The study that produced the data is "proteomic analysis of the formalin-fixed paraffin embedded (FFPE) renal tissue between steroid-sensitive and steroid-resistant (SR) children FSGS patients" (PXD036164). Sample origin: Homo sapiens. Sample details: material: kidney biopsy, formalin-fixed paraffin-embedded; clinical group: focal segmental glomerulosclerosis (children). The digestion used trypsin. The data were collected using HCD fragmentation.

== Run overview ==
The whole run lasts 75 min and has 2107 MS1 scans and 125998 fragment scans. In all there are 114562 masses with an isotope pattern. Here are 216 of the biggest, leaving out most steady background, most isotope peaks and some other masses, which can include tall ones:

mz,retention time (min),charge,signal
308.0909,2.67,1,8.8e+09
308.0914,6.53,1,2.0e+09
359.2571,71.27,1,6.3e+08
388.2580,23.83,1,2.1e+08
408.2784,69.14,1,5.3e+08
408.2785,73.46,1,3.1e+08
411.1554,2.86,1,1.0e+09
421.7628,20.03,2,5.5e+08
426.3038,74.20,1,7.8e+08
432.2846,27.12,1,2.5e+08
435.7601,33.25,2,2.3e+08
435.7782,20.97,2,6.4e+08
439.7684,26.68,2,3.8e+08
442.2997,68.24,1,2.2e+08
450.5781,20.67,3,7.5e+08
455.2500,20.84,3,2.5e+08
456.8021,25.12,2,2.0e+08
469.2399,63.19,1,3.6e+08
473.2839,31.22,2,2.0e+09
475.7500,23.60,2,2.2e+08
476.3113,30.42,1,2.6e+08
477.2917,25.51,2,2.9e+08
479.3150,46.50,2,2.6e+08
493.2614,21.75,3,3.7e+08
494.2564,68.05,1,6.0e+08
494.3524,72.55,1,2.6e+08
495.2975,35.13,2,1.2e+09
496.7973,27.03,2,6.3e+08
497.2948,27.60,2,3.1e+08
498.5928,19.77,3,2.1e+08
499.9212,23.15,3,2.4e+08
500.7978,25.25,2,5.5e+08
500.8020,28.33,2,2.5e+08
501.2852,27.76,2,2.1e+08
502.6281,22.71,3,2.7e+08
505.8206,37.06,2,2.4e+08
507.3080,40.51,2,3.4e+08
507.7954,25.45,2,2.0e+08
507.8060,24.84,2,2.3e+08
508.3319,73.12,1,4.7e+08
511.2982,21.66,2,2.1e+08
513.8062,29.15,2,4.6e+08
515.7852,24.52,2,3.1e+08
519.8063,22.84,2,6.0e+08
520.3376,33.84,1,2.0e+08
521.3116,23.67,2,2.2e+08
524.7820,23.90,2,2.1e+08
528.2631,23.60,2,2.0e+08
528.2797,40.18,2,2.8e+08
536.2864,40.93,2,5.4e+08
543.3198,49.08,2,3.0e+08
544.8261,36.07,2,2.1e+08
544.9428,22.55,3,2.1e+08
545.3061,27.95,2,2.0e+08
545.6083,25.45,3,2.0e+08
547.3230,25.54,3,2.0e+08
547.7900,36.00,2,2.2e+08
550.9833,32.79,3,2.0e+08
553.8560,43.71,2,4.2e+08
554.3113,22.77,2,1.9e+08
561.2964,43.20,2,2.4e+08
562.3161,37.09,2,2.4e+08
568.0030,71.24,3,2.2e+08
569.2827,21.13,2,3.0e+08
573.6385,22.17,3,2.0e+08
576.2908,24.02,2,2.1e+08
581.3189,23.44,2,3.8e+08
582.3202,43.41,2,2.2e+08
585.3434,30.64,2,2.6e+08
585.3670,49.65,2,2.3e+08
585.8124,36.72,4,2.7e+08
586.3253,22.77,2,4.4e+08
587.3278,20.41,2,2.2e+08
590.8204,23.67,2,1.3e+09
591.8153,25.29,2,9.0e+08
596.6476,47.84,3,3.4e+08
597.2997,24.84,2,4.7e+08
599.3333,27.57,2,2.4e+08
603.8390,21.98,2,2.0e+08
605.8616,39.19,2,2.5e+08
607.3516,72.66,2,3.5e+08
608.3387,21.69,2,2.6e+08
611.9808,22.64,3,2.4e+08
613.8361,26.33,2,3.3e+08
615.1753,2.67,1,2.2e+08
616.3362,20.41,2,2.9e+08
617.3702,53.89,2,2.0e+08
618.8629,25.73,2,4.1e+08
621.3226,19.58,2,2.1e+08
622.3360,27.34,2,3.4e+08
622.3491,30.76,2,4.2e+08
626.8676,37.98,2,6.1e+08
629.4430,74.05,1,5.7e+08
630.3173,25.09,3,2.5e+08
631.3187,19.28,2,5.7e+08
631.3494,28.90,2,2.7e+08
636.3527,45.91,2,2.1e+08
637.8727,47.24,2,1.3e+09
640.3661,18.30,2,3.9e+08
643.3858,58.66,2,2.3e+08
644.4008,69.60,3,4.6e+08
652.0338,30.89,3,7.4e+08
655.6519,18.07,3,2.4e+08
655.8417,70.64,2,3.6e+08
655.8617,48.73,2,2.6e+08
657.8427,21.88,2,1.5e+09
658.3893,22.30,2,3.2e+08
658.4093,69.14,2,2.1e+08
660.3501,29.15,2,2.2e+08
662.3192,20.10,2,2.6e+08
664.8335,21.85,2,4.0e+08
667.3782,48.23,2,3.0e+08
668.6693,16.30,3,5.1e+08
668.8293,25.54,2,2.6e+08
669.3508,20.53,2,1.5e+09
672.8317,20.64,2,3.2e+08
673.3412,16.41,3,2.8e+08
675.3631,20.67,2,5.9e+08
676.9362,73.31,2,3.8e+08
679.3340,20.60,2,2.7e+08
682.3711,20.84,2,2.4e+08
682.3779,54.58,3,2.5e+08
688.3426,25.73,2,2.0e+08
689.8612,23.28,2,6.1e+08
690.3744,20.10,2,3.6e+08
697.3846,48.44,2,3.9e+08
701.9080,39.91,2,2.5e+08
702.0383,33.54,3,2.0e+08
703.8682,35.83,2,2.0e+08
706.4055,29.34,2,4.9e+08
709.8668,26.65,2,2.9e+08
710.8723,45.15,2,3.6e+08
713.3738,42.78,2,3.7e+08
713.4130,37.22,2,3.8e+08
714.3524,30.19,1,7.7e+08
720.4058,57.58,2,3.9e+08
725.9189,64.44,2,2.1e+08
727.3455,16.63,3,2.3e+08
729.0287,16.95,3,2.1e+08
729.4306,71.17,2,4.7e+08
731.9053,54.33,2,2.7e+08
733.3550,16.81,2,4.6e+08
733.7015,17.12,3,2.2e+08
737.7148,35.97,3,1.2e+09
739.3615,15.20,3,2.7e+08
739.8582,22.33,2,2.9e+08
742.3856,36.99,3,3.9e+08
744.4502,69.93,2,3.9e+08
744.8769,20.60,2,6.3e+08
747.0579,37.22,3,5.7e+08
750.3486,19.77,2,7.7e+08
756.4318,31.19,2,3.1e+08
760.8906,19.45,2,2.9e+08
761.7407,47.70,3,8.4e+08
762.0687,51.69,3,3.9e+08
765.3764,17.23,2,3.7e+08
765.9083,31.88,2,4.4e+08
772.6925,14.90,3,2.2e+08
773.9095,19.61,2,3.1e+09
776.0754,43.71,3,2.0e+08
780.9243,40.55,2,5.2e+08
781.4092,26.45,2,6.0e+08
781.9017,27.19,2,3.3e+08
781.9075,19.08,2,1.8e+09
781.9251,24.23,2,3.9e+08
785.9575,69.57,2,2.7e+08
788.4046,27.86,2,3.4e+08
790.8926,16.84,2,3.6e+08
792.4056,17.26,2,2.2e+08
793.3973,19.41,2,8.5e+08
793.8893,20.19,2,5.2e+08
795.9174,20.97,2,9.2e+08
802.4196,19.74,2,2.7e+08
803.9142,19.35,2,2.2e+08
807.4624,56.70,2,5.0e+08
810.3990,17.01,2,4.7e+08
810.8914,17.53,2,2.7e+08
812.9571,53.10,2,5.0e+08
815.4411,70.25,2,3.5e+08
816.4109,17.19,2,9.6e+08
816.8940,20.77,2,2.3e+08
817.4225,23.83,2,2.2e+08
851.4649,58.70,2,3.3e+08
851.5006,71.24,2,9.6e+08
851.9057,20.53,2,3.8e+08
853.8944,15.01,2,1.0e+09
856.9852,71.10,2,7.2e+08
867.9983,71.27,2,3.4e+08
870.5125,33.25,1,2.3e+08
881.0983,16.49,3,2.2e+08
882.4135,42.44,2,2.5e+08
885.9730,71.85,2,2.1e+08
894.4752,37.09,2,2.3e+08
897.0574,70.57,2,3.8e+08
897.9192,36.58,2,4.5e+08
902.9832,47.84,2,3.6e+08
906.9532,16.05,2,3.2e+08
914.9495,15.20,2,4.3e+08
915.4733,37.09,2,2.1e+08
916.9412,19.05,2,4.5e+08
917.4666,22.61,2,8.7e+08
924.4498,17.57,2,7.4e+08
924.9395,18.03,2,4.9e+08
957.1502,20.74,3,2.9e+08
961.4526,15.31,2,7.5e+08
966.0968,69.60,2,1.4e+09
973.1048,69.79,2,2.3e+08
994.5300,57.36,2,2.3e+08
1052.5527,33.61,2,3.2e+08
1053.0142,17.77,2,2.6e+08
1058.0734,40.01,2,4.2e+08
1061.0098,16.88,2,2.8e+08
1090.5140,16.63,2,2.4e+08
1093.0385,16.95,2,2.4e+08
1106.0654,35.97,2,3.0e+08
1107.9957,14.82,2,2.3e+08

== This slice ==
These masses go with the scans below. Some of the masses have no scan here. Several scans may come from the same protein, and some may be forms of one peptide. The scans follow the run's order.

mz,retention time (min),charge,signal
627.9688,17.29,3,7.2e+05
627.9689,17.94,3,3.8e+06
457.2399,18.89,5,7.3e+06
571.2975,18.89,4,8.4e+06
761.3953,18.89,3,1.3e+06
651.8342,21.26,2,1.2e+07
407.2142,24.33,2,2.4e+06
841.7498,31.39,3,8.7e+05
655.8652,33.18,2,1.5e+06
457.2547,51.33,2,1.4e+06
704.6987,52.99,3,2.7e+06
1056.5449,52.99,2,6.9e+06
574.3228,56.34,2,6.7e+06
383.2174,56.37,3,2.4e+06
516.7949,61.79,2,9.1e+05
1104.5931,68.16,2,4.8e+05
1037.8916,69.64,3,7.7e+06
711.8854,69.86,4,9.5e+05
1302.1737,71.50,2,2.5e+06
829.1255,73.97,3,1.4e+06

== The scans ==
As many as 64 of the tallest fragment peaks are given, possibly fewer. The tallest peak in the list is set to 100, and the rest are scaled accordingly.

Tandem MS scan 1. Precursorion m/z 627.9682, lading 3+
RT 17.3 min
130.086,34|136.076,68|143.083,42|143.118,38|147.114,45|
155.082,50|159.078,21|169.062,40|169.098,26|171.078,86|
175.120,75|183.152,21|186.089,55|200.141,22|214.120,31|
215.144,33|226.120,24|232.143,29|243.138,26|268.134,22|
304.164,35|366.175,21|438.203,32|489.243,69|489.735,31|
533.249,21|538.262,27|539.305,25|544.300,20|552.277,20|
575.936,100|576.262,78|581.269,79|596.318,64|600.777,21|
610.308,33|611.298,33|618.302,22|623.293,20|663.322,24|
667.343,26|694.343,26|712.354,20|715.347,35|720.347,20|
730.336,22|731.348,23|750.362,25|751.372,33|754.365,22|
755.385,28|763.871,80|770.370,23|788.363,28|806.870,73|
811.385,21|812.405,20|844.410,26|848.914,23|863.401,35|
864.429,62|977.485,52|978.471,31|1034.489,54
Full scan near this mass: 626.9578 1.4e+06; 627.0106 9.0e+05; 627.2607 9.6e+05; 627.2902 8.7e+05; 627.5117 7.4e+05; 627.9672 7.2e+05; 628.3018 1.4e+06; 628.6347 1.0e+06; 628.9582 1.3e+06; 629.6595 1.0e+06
Ion assignments:
* 175.120 = y_1 +R
* 232.143 = y_2 +G
* 581.269 = y_5 +GYE
* 751.372 = y_7 +GI
* 864.429 = y_8 +P(ox)
* 977.485 = y_9 +P(ox)
* 489.243 = y_9 2+
* 1034.489 = y_10 +G
* 715.347 = y_14 2+
* 763.871 = y_15 2+ +P
* 848.914 = y_17 2+ +P(ox)G
* 186.089 = b_2 +GQ
* 169.062 = b_2-NH3
* 268.134 = internal P(ox)GP
* 438.203 = internal P(ox)GPP(ox)G
* 136.076 = immonium Y
Call: GQP(ox)GPP(ox)GPQGP(ox)P(ox)GIGYEGR, probability 70%; else other, probability 30%
Protein: Collagen alpha-1(XVIII) chain (COL18A1, P39060), if the peptide is right

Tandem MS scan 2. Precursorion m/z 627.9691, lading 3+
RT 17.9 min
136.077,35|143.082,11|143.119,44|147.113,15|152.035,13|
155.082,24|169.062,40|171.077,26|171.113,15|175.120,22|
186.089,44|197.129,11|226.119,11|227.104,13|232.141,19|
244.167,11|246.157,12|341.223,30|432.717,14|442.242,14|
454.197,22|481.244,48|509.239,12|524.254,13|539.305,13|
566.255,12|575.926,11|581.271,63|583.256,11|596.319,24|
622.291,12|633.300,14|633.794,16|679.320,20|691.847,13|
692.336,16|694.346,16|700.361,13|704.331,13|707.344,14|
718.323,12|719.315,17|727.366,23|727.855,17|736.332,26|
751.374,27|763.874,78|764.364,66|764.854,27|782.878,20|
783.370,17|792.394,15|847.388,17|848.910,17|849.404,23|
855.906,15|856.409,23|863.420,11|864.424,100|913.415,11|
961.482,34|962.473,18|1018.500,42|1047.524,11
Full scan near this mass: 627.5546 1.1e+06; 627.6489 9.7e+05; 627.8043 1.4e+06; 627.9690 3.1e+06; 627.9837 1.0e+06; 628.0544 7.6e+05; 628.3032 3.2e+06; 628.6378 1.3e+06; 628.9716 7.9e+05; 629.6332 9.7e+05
Ion assignments:
* 175.120 = y_1 +R
* 232.141 = y_2 +G
* 524.254 = y_4 +YE
* 581.271 = y_5 +G
* 694.346 = y_6 +I
* 751.374 = y_7 +G
* 864.424 = y_8 +P(ox)
* 432.717 = y_8 2+
* 961.482 = y_9 +P
* 481.244 = y_9 2+
* 1018.500 = y_10 +G
* 707.344 = y_14 2+
* 763.874 = y_15 2+ +P(ox)
* 848.910 = y_17 2+ +P(ox)G
* 186.089 = b_2 +GQ
* 736.332 = b_8
* 847.388 = y_8-NH3
* 783.370 = y_16-H2O 2+
* 169.062 = b_2-NH3
* 718.323 = b_8-H2O
* 719.315 = b_8-NH3
* 622.291 = precursor-NH3 3+
* 143.082 = internal P(ox)G-CO
* 143.119 = internal GI-CO
* 155.082 = internal GP
* 171.077 = internal P(ox)G
* 171.113 = internal GI
* 226.119 = internal PQ
* 227.104 = internal P(ox)P(ox)
* 454.197 = internal P(ox)GP(ox)P(ox)G
* 509.239 = internal P(ox)P(ox)GPQ
* 136.077 = immonium Y
* 849.404 = y_17 2+ 13C
Call: GQP(ox)GP(ox)P(ox)GPQGPP(ox)GIGYEGR, probability 60%; else GQP(ox)GPP(ox)GP(ox)QGPP(ox)GIGYEGR, probability 10%; else GQP(ox)GP(ox)PGP(ox)QGPP(ox)GIGYEGR, probability 5%; else other, probability 25%
The peaks do not settle the modification site.
Protein: Collagen alpha-1(XVIII) chain (COL18A1, P39060), if the peptide is right

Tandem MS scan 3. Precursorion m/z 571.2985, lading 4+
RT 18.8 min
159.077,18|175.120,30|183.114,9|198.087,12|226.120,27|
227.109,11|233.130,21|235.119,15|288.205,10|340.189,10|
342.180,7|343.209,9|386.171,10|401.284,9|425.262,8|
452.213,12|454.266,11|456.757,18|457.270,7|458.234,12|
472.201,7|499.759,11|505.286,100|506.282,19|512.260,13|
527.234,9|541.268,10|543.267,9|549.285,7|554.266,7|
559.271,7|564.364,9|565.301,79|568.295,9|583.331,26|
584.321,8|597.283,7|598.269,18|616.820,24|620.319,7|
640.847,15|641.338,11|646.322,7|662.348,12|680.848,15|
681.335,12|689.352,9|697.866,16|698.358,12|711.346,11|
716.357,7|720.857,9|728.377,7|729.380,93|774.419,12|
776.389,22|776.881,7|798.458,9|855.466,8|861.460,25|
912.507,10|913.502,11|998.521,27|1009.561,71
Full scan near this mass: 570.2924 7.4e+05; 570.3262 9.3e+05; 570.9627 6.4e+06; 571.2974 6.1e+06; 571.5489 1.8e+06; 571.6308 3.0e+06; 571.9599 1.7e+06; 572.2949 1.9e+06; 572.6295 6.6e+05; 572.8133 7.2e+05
Ion assignments:
* 175.120 = y_1 +R
* 288.205 = y_2 +L
* 425.262 = y_3 +H
* 774.419 = y_6 +SYV
* 861.460 = y_7 +S
* 998.521 = y_8 +H
* 499.759 = y_8 2+
* 568.295 = y_9 2+ +H
* 616.820 = y_10 2+ +P
* 680.848 = y_12 2+ +GA
* 729.380 = y_13 2+ +P
* 340.189 = b_3 +LPE
* 565.301 = b_5 +PQ
* 662.348 = b_6 +P
* 711.346 = b_13 2+
* 720.857 = y_13-NH3 2+
* 226.120 = internal PGA
* 452.213 = internal PEPQ
Call: LPEPQPYPGAPHHSSYVHLR, probability 99%
Protein: Collagen alpha-1(XVIII) chain (COL18A1, P39060)

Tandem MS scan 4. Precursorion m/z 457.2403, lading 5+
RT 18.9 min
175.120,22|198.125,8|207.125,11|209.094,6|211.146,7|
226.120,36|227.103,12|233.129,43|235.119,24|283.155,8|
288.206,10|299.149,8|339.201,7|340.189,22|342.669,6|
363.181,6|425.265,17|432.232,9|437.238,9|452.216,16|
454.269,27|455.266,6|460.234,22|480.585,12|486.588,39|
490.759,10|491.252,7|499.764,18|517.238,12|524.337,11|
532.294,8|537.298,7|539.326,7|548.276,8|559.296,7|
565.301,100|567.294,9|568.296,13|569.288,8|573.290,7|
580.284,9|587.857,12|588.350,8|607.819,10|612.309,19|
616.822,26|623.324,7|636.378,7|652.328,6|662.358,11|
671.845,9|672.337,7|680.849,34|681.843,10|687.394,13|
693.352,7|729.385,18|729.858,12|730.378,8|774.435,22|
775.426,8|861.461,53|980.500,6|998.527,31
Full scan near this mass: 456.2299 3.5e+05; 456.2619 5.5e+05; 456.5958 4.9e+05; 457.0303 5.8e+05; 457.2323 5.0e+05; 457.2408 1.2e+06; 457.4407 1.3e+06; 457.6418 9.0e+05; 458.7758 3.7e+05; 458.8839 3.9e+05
Same neutral mass as scan 3, in a different charge state and at about the same time. Shared peaks include that scan's y_6, y_7, y_8, y_8 2+, y_9 2+, y_10 2+, y_12 2+ and y_13 2+.
Ion assignments:
* 175.120 = y_1 +R
* 288.206 = y_2 +L
* 425.265 = y_3 +H
* 524.337 = y_4 +V
* 687.394 = y_5 +Y
* 774.435 = y_6 +S
* 861.461 = y_7 +S
* 998.527 = y_8 +H
* 499.764 = y_8 2+
* 568.296 = y_9 2+ +H
* 616.822 = y_10 2+ +P
* 680.849 = y_12 2+ +GA
* 729.385 = y_13 2+ +P
* 486.588 = y_13 3+
* 573.290 = y_15 3+ +PY
* 211.146 = b_2 +LP
* 340.189 = b_3 +E
* 437.238 = b_4 +P
* 565.301 = b_5 +Q
* 662.358 = b_6 +P
* 980.500 = y_8-H2O
* 490.759 = y_8-H2O 2+
* 491.252 = y_8-NH3 2+
* 559.296 = y_9-H2O 2+
* 607.819 = y_10-H2O 2+
* 671.845 = y_12-H2O 2+
* 672.337 = y_12-NH3 2+
* 548.276 = b_5-NH3
* 198.125 = internal PQ-CO
* 207.125 = internal PH-CO
* 209.094 = internal PE-H2O
* 226.120 = internal PQ
* 227.103 = internal PE
* 235.119 = internal PH
* 363.181 = internal GAPH
* 452.216 = internal PEPQ
* 460.234 = internal PGAPH
Call: LPEPQPYPGAPHHSSYVHLR, probability 99%
Protein: Collagen alpha-1(XVIII) chain (COL18A1, P39060)

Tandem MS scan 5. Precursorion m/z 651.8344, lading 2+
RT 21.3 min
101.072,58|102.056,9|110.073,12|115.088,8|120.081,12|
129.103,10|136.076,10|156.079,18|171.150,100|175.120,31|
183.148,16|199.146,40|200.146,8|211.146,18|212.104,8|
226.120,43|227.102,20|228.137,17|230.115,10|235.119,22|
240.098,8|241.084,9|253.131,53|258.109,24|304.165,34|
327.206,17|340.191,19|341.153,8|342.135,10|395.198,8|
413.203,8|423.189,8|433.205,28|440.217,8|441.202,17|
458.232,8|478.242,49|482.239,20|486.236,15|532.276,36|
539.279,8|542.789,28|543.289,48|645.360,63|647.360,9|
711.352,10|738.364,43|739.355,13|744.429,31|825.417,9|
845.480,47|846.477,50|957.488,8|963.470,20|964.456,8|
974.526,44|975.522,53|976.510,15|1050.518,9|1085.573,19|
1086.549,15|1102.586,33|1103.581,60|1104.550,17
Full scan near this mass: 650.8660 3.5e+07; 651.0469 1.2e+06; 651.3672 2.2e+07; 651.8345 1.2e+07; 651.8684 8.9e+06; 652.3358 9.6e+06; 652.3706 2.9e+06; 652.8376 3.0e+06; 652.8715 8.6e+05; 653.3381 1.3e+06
Ion assignments:
* 156.079 = y_1 +H
* 253.131 = y_2 +P
* 478.242 = y_5 +PGA
* 738.364 = y_7 +PY
* 963.470 = y_9 +PQ
* 482.239 = y_9 2+
* 211.146 = b_2 +LP
* 340.191 = b_3 +E
* 825.417 = b_7
* 1050.518 = b_10 +PGA
* 235.119 = y_2-H2O
* 183.148 = a_2
* 101.072 = immonium Q
* 102.056 = immonium E
* 110.073 = immonium H
* 136.076 = immonium Y
Call: LPEPQPYPGAPH, probability 99%
Protein: Collagen alpha-1(XVIII) chain (COL18A1, P39060)

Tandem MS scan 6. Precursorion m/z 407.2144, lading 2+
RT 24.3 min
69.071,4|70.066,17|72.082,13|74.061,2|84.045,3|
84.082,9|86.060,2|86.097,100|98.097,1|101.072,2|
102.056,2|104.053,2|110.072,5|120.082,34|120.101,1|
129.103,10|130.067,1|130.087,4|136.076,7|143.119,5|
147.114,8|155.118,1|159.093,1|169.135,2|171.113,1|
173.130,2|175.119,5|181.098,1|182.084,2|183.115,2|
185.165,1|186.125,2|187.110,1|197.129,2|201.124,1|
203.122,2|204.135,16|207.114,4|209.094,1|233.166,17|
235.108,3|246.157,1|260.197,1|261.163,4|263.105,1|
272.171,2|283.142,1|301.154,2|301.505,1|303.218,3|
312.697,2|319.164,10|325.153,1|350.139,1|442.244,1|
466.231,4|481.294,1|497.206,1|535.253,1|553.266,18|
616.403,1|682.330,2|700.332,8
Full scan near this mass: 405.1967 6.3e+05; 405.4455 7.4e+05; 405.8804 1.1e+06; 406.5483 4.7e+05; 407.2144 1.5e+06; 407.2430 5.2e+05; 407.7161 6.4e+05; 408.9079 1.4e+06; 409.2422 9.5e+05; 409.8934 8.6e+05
Ion assignments:
* 147.114 = y_1 +K
* 204.135 = y_2 +G
* 319.164 = y_3 +D
* 466.231 = y_4 +F
* 553.266 = y_5 +S
* 700.332 = y_6 +F
* 261.163 = b_2 +IF
* 129.103 = y_1-H2O
* 130.087 = y_1-NH3
* 186.125 = y_2-H2O
* 187.110 = y_2-NH3
* 301.154 = y_3-H2O
* 535.253 = y_5-H2O
* 682.330 = y_6-H2O
* 233.166 = a_2
* 207.114 = internal FS-CO
* 235.108 = internal FS
* 263.105 = internal FD
* 350.139 = internal SFD
* 497.206 = internal FSFD
* 84.082 = immonium K-NH3
* 86.097 = immonium L/I
* 120.082 = immonium F
Call: IFSFDGK, probability 99%
Protein: Collagen alpha-1(XVIII) chain (COL18A1, P39060)

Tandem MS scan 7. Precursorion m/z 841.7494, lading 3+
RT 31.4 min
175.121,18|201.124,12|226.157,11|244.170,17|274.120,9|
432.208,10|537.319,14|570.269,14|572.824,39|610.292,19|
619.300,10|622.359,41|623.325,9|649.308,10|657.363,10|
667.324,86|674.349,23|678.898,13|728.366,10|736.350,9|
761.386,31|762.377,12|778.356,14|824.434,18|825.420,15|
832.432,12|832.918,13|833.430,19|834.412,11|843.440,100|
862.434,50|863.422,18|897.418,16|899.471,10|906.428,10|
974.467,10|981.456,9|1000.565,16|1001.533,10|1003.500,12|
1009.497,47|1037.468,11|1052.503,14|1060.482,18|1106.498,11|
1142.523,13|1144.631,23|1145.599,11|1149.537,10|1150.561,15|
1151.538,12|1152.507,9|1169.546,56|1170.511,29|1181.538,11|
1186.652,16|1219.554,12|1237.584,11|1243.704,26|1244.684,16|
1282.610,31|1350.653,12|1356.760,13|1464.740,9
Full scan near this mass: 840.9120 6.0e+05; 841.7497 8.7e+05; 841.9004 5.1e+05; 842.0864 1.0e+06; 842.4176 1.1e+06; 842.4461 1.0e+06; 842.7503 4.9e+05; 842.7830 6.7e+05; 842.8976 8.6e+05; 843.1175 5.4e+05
Ion assignments:
* 570.269 = y_6
* 667.324 = y_7 +P
* 897.418 = y_9 +TE
* 1060.482 = y_10 +Y
* 201.124 = b_2 +LS
* 1037.468 = b_10
* 1150.561 = b_11 +I
* 1237.584 = b_12 +S
* 619.300 = b_12 2+
* 1350.653 = b_13 +L
* 649.308 = y_7-H2O
* 778.356 = y_8-H2O
* 610.292 = b_12-H2O 2+
Call: LSGVQDGHQDISLLYTEPGAGQTH, probability 90%
Protein: Collagen alpha-1(XVIII) chain (COL18A1, P39060)

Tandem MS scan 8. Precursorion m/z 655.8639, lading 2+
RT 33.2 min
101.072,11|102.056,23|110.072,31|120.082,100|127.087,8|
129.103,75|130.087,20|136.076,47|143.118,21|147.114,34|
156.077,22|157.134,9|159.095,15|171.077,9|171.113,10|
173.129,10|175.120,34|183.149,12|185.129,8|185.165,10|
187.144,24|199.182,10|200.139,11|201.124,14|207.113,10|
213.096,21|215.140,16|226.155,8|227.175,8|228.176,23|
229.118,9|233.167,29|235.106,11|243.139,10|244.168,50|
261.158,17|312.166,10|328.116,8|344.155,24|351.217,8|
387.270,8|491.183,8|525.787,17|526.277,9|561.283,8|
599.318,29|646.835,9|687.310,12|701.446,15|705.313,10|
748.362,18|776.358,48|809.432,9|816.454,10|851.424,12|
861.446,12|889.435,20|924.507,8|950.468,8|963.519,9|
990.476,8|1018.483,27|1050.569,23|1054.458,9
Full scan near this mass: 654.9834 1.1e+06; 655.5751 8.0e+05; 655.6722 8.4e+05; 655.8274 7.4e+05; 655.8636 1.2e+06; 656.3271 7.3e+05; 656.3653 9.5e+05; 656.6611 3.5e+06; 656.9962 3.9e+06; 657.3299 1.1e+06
Ion assignments: no assignments
Call: no reliable match

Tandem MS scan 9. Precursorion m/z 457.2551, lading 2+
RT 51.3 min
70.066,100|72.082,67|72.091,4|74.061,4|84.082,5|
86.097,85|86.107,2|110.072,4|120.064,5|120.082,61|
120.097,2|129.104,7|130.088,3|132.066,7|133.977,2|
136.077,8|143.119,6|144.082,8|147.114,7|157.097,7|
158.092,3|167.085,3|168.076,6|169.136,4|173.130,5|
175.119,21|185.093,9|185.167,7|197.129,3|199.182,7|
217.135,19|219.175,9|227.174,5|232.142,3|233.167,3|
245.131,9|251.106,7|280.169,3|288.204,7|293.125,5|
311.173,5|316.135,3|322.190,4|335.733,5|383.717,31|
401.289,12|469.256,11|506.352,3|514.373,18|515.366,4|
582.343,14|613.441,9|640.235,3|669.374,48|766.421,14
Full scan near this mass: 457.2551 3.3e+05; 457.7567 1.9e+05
Ion assignments:
* 175.119 = y_1 +R
* 322.190 = y_2 +F
* 469.256 = y_3 +F
* 582.343 = y_4 +L
* 669.374 = y_5 +S
* 766.421 = y_6 +P
* 383.717 = y_6 2+
* 245.131 = b_2 +FP
* 158.092 = y_1-NH3
* 217.135 = a_2
* 157.097 = internal PS-CO
* 185.093 = internal PS
* 70.066 = immonium P
* 86.097 = immonium L/I
* 120.082 = immonium F
Call: FPSLFFR, probability 99%
Protein: Collagen alpha-1(XVIII) chain (COL18A1, P39060)

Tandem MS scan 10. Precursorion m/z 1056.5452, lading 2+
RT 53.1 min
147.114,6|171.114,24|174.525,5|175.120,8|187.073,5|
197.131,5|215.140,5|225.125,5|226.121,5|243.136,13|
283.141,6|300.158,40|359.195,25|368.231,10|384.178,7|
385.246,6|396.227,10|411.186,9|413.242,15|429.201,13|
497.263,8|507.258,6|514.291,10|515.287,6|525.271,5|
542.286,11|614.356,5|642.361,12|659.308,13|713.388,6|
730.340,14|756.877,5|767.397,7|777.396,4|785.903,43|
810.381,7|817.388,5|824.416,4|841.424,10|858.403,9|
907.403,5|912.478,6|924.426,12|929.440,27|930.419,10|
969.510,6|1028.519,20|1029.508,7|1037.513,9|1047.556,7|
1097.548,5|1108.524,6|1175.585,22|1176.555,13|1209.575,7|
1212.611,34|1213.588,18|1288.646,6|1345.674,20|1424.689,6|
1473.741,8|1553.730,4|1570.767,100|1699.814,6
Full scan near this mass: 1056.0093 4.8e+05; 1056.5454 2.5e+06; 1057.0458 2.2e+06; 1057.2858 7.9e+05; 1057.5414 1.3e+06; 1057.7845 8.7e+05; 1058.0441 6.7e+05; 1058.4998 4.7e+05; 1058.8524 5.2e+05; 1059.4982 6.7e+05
Ion assignments:
* 147.114 = y_1 +K
* 359.195 = y_3 +PD
* 659.308 = y_7
* 730.340 = y_8 +A
* 858.403 = y_9 +Q
* 929.440 = y_10 +A
* 1028.519 = y_11 +V
* 1175.585 = y_12 +F
* 1288.646 = y_13 +L
* 1345.674 = y_14 +G
* 1473.741 = y_16 +GA
* 785.903 = y_17 2+ +P
* 1699.814 = y_18 +E
* 171.114 = b_2 +GL
* 300.158 = b_3 +E
* 413.242 = b_4 +L
* 542.286 = b_5 +E
* 767.397 = b_8 +PGA
* 824.416 = b_9 +G
* 777.396 = y_17-NH3 2+
* 841.424 = y_18-H2O 2+
* 385.246 = a_4
* 514.291 = a_5
* 187.073 = internal AD
* 215.140 = internal LE-CO
* 225.125 = internal LE-H2O
* 226.121 = internal PGA
* 243.136 = internal LE
* 283.141 = internal PGAG
* 396.227 = internal PGAGL
Call: GLELEPGAGLFVAQAGGADPDK, probability 99%
Protein: Collagen alpha-1(XVIII) chain (COL18A1, P39060)

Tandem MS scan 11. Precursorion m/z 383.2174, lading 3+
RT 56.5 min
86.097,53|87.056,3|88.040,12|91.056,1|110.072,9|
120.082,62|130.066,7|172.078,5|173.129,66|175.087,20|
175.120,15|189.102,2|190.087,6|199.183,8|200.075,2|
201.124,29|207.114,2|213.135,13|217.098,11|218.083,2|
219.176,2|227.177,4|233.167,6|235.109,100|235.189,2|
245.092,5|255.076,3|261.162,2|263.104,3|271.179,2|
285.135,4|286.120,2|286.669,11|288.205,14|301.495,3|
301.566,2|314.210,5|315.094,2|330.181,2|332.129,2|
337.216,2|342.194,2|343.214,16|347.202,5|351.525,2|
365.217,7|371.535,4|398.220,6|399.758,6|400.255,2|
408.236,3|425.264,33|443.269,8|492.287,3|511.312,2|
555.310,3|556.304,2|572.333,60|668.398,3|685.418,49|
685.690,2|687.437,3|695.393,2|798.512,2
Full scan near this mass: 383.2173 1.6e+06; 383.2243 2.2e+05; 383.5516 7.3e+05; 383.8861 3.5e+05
Ion assignments:
* 175.120 = y_1 +R
* 288.205 = y_2 +I
* 425.264 = y_3 +H
* 213.135 = y_3 2+
* 572.333 = y_4 +F
* 286.669 = y_4 2+
* 685.418 = y_5 +L
* 343.214 = y_5 2+
* 798.512 = y_6 +L
* 399.758 = y_6 2+
* 443.269 = y_7 2+ +S
* 263.104 = b_2 +DF
* 271.179 = y_2-NH3
* 408.236 = y_3-NH3
* 555.310 = y_4-NH3
* 668.398 = y_5-NH3
* 245.092 = b_2-H2O
* 332.129 = b_3-H2O
* 88.040 = a_1
* 235.109 = a_2
* 173.129 = internal SL-CO
* 199.183 = internal LL-CO
* 201.124 = internal SL
* 227.177 = internal LL
* 233.167 = internal LF-CO
* 261.162 = internal LF
* 285.135 = internal FH
* 314.210 = internal SLL
* 398.220 = internal LFH
* 86.097 = immonium L/I
* 110.072 = immonium H
* 120.082 = immonium F
Call: DFSLLFHIR, probability 99%
Protein: Collagen alpha-1(XVIII) chain (COL18A1, P39060)

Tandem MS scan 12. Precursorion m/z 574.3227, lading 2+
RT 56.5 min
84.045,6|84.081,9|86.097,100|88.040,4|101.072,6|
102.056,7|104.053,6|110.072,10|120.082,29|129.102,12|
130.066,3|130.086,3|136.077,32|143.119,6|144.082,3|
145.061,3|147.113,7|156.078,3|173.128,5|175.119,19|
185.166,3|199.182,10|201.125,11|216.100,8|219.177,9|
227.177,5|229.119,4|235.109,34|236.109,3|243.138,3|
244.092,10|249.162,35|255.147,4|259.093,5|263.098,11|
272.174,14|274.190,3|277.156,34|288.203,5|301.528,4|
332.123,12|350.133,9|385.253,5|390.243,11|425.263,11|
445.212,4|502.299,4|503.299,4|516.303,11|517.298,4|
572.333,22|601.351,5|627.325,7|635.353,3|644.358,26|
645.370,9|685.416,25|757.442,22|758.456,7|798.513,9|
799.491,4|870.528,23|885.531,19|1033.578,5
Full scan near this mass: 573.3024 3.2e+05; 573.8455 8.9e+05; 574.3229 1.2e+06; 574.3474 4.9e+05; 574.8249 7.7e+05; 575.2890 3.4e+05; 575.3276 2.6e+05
Same neutral mass as scan 11, at another charge and at about the same time. Shared peaks include scan 11's y_1, y_2, y_3, y_4 and y_5.
Ion assignments:
* 175.119 = y_1 +R
* 288.203 = y_2 +I
* 425.263 = y_3 +H
* 572.333 = y_4 +F
* 685.416 = y_5 +L
* 885.531 = y_7 +SL
* 350.133 = b_3 +DFS
* 332.123 = b_3-H2O
* 445.212 = b_4-H2O
* 88.040 = a_1
* 235.109 = a_2
* 173.128 = internal SL-CO
* 199.182 = internal LL-CO
* 201.125 = internal SL
* 227.177 = internal LL
* 86.097 = immonium L/I
* 110.072 = immonium H
* 120.082 = immonium F
Call: DFSLLFHIR, probability 99%
Protein: Collagen alpha-1(XVIII) chain (COL18A1, P39060)

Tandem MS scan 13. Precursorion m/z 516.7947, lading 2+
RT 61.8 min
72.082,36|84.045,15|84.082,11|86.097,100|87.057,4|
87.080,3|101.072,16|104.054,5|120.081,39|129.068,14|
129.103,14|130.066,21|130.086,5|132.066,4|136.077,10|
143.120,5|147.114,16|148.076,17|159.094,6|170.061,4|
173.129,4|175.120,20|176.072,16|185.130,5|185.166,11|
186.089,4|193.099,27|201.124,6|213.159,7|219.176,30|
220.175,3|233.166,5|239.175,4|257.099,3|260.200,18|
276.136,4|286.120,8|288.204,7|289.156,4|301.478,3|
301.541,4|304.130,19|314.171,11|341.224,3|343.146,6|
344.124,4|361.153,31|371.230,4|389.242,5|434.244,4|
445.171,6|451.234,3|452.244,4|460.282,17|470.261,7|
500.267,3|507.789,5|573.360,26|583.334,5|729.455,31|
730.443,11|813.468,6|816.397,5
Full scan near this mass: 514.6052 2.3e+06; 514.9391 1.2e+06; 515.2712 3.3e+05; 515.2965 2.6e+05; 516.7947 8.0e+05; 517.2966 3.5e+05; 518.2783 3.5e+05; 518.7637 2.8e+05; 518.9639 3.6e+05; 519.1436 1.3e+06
Ion assignments:
* 147.114 = y_1 +K
* 260.200 = y_2 +L
* 389.242 = y_3 +E
* 460.282 = y_4 +A
* 573.360 = y_5 +I
* 729.455 = y_7 +GV
* 176.072 = b_1 +(fo)-F
* 304.130 = b_2 +Q
* 361.153 = b_3 +G
* 129.103 = y_1-H2O
* 130.086 = y_1-NH3
* 371.230 = y_3-H2O
* 286.120 = b_2-H2O
* 343.146 = b_3-H2O
* 344.124 = b_3-NH3
* 148.076 = a_1
* 276.136 = a_2
* 507.789 = precursor-H2O 2+
* 185.130 = internal IA
* 186.089 = internal QG
* 314.171 = internal IAE
* 341.224 = internal GVIA
* 72.082 = immonium V
* 84.045 = immonium E-H2O
* 84.082 = immonium K-NH3
* 86.097 = immonium L/I
* 101.072 = immonium Q
* 120.081 = immonium F
Call: (fo)-FQGVIAELK, probability 90%
Protein: Collagen alpha-1(XVIII) chain (COL18A1, P39060)

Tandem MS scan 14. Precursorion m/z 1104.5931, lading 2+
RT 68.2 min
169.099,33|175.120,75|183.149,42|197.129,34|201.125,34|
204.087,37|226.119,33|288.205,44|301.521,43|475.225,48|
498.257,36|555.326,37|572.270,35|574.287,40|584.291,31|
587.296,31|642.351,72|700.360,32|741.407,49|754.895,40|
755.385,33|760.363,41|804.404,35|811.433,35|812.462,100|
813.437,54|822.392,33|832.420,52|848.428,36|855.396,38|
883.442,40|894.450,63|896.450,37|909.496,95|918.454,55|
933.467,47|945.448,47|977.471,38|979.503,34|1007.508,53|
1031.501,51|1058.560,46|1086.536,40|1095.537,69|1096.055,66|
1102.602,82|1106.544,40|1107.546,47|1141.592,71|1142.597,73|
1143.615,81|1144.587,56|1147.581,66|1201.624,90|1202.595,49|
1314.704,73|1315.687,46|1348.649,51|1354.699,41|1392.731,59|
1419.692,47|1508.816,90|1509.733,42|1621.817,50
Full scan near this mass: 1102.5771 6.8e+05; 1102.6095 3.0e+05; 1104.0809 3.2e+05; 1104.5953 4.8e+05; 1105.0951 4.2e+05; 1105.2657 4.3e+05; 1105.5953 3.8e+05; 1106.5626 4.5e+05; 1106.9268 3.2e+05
Ion assignments:
* 175.120 = y_1 +R
* 804.404 = y_8
* 918.454 = y_9 +N
* 1031.501 = y_10 +L
* 1201.624 = y_12 +VA
* 1314.704 = y_13 +L
* 1508.816 = y_14 +H(cam)
* 754.895 = y_14 2+
* 811.433 = y_15 2+ +L
* 909.496 = y_17 2+ +PV
* 700.360 = b_6
* 894.450 = b_7 +H(cam)
* 1007.508 = b_8 +L
* 1096.055 = precursor-NH3 2+
Call: DFQPVLH(cam)LVALNSPLSGGMR, probability 40%; else other, probability 60%
Protein: Collagen alpha-1(XVIII) chain (COL18A1, P39060), if the peptide is right

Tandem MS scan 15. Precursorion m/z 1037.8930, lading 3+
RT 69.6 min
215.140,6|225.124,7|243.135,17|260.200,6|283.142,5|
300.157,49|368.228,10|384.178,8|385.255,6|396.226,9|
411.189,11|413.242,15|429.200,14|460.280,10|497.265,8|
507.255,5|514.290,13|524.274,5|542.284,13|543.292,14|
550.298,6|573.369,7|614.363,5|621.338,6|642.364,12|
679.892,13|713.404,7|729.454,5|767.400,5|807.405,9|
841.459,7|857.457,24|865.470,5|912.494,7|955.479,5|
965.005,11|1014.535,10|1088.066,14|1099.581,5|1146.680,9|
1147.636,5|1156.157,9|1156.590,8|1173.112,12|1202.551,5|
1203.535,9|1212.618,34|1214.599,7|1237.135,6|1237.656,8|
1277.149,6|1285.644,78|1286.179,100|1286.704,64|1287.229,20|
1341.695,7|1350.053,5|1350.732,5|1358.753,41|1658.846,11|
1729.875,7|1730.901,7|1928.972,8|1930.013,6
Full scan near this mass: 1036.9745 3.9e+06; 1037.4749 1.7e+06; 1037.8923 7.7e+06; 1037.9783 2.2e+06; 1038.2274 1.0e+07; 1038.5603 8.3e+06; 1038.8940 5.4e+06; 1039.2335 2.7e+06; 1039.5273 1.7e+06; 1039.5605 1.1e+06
Against scan 10, the neutral mass is about 999.58 Da heavier. Recurring here: that scan's b_3, b_4, b_5 and b_8. Shifted by that mass: that scan's y_1 to 1146.680 (y_10 here), y_3 to 1358.753 (y_12 here).
Ion assignments:
* 260.200 = y_2 +LK
* 460.280 = y_4 +AE
* 573.369 = y_5 +I
* 729.454 = y_7 +GV
* 1146.680 = y_10 +K(me)FQ
* 1358.753 = y_12 +PD
* 679.892 = y_12 2+
* 1658.846 = y_16
* 865.470 = y_17 2+ +A
* 1928.972 = y_19 +AQ
* 965.005 = y_19 2+
* 1014.535 = y_20 2+ +V
* 1088.066 = y_21 2+ +F
* 1173.112 = y_23 2+ +GL
* 1237.135 = y_25 2+ +GA
* 300.157 = b_3 +GLE
* 413.242 = b_4 +L
* 542.284 = b_5 +E
* 767.400 = b_8 +PGA
* 1277.149 = y_26-NH3 2+
* 1341.695 = y_27-NH3 2+
* 524.274 = b_5-H2O
* 514.290 = a_5
* 283.142 = internal PGAG
* 396.226 = internal PGAGL
* 543.292 = internal PGAGLF
Call: GLELEPGAGLFVAQAGGADPDK(me)FQGVIAELK, probability 80%; else other, probability 20%
Protein: Collagen alpha-1(XVIII) chain (COL18A1, P39060), if the peptide is right

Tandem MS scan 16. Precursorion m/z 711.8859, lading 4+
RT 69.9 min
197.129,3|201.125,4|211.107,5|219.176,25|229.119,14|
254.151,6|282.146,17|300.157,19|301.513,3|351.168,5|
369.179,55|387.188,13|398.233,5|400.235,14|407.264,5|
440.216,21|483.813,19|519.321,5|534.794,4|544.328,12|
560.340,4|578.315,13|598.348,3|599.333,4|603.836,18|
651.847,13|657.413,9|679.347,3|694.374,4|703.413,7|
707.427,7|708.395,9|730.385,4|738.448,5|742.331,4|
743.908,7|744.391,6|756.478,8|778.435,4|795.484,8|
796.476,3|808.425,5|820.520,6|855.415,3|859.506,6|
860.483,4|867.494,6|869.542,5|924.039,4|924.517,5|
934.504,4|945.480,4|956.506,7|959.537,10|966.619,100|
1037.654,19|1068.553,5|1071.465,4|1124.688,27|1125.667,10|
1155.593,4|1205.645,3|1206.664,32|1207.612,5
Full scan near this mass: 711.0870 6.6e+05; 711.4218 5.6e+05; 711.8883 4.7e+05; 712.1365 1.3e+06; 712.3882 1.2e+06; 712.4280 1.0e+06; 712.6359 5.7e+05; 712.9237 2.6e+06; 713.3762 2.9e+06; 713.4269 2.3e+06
Ion assignments:
* 400.235 = y_4
* 738.448 = y_7 +PLK
* 795.484 = y_8 +G
* 924.517 = y_9 +E
* 534.794 = y_11 2+ +GS
* 1155.593 = y_12 +S
* 578.315 = y_12 2+
* 651.847 = y_13 2+ +F
* 708.395 = y_14 2+ +L
* 743.908 = y_15 2+ +A
* 808.425 = y_16 2+ +E
* 599.333 = b_5
* 859.506 = b_7 +LF
Call: LKDELLFPSWEALFSGSEGPLKPGAR, probability 90%
Protein: Collagen alpha-1(XVIII) chain (COL18A1, P39060)

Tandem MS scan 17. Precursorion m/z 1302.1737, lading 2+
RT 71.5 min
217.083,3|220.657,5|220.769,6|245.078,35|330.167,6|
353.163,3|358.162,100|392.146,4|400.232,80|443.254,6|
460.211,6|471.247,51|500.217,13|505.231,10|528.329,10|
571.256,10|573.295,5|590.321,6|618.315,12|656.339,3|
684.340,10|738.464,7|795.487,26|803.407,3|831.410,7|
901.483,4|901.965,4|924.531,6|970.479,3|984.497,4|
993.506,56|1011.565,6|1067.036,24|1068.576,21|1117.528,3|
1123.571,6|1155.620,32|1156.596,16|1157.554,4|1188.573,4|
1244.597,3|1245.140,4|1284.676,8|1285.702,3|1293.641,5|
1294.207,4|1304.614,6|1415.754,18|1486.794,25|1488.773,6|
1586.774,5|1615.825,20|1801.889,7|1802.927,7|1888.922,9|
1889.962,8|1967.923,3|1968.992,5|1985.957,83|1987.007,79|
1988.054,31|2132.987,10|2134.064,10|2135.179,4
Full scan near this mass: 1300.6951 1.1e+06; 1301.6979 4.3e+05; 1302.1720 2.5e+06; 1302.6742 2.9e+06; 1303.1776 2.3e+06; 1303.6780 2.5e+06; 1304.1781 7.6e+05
Relative to scan 16, the neutral mass is about 241.18 Da lighter. Shared peaks include scan 16's y_4, y_7, y_8 and y_9. Shifted by that mass: scan 16's b_7 to 618.315 (b_5 here).
Ion assignments:
* 400.232 = y_4
* 528.329 = y_5 +K
* 738.464 = y_7 +PL
* 795.487 = y_8 +G
* 924.531 = y_9 +E
* 1011.565 = y_10 +S
* 1068.576 = y_11 +G
* 1155.620 = y_12 +S
* 1415.754 = y_14 +LF
* 1486.794 = y_15 +A
* 1615.825 = y_16 +E
* 1801.889 = y_17 +W
* 1888.922 = y_18 +S
* 993.506 = y_19 2+ +P
* 1067.036 = y_20 2+ +F
* 1123.571 = y_21 2+ +L
* 245.078 = b_2 +DE
* 358.162 = b_3 +L
* 471.247 = b_4 +L
* 618.315 = b_5 +F
* 1117.528 = b_9
* 1188.573 = b_10 +A
* 1284.676 = y_13-H2O
* 1968.992 = y_19-NH3
* 984.497 = y_19-H2O 2+
* 970.479 = b_8-H2O
* 217.083 = a_2
* 330.167 = a_3
* 443.254 = a_4
* 590.321 = a_5
* 1293.641 = precursor-NH3 2+
* 500.217 = internal PSWE
* 571.256 = internal PSWEA
* 684.340 = internal PSWEAL
Call: DELLFPSWEALFSGSEGPLKPGAR, probability 99%
Protein: Collagen alpha-1(XVIII) chain (COL18A1, P39060)

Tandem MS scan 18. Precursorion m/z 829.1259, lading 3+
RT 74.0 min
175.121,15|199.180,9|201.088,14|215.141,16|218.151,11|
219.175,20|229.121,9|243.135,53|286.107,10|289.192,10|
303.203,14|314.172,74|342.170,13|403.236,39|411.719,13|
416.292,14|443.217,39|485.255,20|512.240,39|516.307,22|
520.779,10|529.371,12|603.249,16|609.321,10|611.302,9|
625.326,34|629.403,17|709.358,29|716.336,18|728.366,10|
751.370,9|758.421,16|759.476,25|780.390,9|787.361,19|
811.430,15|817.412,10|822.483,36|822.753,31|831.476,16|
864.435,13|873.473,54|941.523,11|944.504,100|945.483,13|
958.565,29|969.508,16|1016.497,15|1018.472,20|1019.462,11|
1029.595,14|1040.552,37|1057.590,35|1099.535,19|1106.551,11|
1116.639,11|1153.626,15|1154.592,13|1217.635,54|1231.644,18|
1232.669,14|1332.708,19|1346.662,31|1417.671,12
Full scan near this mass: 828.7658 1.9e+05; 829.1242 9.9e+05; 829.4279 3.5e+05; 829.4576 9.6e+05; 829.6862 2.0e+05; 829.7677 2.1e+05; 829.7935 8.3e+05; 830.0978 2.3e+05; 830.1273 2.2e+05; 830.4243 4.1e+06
Ion assignments:
* 303.203 = y_3 +GVK
* 416.292 = y_4 +L
* 529.371 = y_5 +L
* 759.476 = y_7 +MV
* 958.565 = y_9 +QA
* 1029.595 = y_10 +A
* 1116.639 = y_11 +S
* 1332.708 = y_13 +TD
* 709.358 = b_8
* 969.508 = b_10 +LF
* 1040.552 = b_11 +A
* 1153.626 = b_12 +I
Call: PATEGPGVLFAITDSAQAMVLLGVK, probability 90%
Protein: Collagen alpha-1(XVIII) chain (COL18A1, P39060)

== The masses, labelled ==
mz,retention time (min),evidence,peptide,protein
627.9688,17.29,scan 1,GQP(ox)GPP(ox)GPQGP(ox)P(ox)GIGYEGR (uncertain),"COL18A1, if the peptide is right"
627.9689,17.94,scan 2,GQP(ox)GP(ox)P(ox)GPQGPP(ox)GIGYEGR (uncertain),"COL18A1, if the peptide is right"
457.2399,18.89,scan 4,LPEPQPYPGAPHHSSYVHLR,COL18A1
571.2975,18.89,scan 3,LPEPQPYPGAPHHSSYVHLR,COL18A1
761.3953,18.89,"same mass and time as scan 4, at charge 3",LPEPQPYPGAPHHSSYVHLR,COL18A1
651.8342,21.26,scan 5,LPEPQPYPGAPH,COL18A1
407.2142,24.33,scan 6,IFSFDGK,COL18A1
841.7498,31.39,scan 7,LSGVQDGHQDISLLYTEPGAGQTH,COL18A1
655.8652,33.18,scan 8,unassigned,-
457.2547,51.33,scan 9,FPSLFFR,COL18A1
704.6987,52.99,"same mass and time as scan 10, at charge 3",GLELEPGAGLFVAQAGGADPDK,COL18A1
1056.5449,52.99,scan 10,GLELEPGAGLFVAQAGGADPDK,COL18A1
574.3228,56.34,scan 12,DFSLLFHIR,COL18A1
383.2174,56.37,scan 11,DFSLLFHIR,COL18A1
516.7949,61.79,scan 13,(fo)-FQGVIAELK,COL18A1
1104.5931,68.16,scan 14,DFQPVLH(cam)LVALNSPLSGGMR (only a guess),"COL18A1, if the peptide is right"
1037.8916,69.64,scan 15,GLELEPGAGLFVAQAGGADPDK(me)FQGVIAELK (uncertain),"COL18A1, if the peptide is right"
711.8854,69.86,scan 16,LKDELLFPSWEALFSGSEGPLKPGAR,COL18A1
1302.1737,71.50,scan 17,DELLFPSWEALFSGSEGPLKPGAR,COL18A1
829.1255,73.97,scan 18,PATEGPGVLFAITDSAQAMVLLGVK,COL18A1

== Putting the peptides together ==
- Scans 3, 4, 5, 6, 7, 9, 10, 11, 12, 13, 16, 17 and 18: 11 peptides of Collagen alpha-1(XVIII) chain (COL18A1, P39060). These scans cover residues 499-563, 609-639, 1543-1562 and 1645-1677 of its 1754 residues. Scans 1, 2, 14 and 15 may belong here too.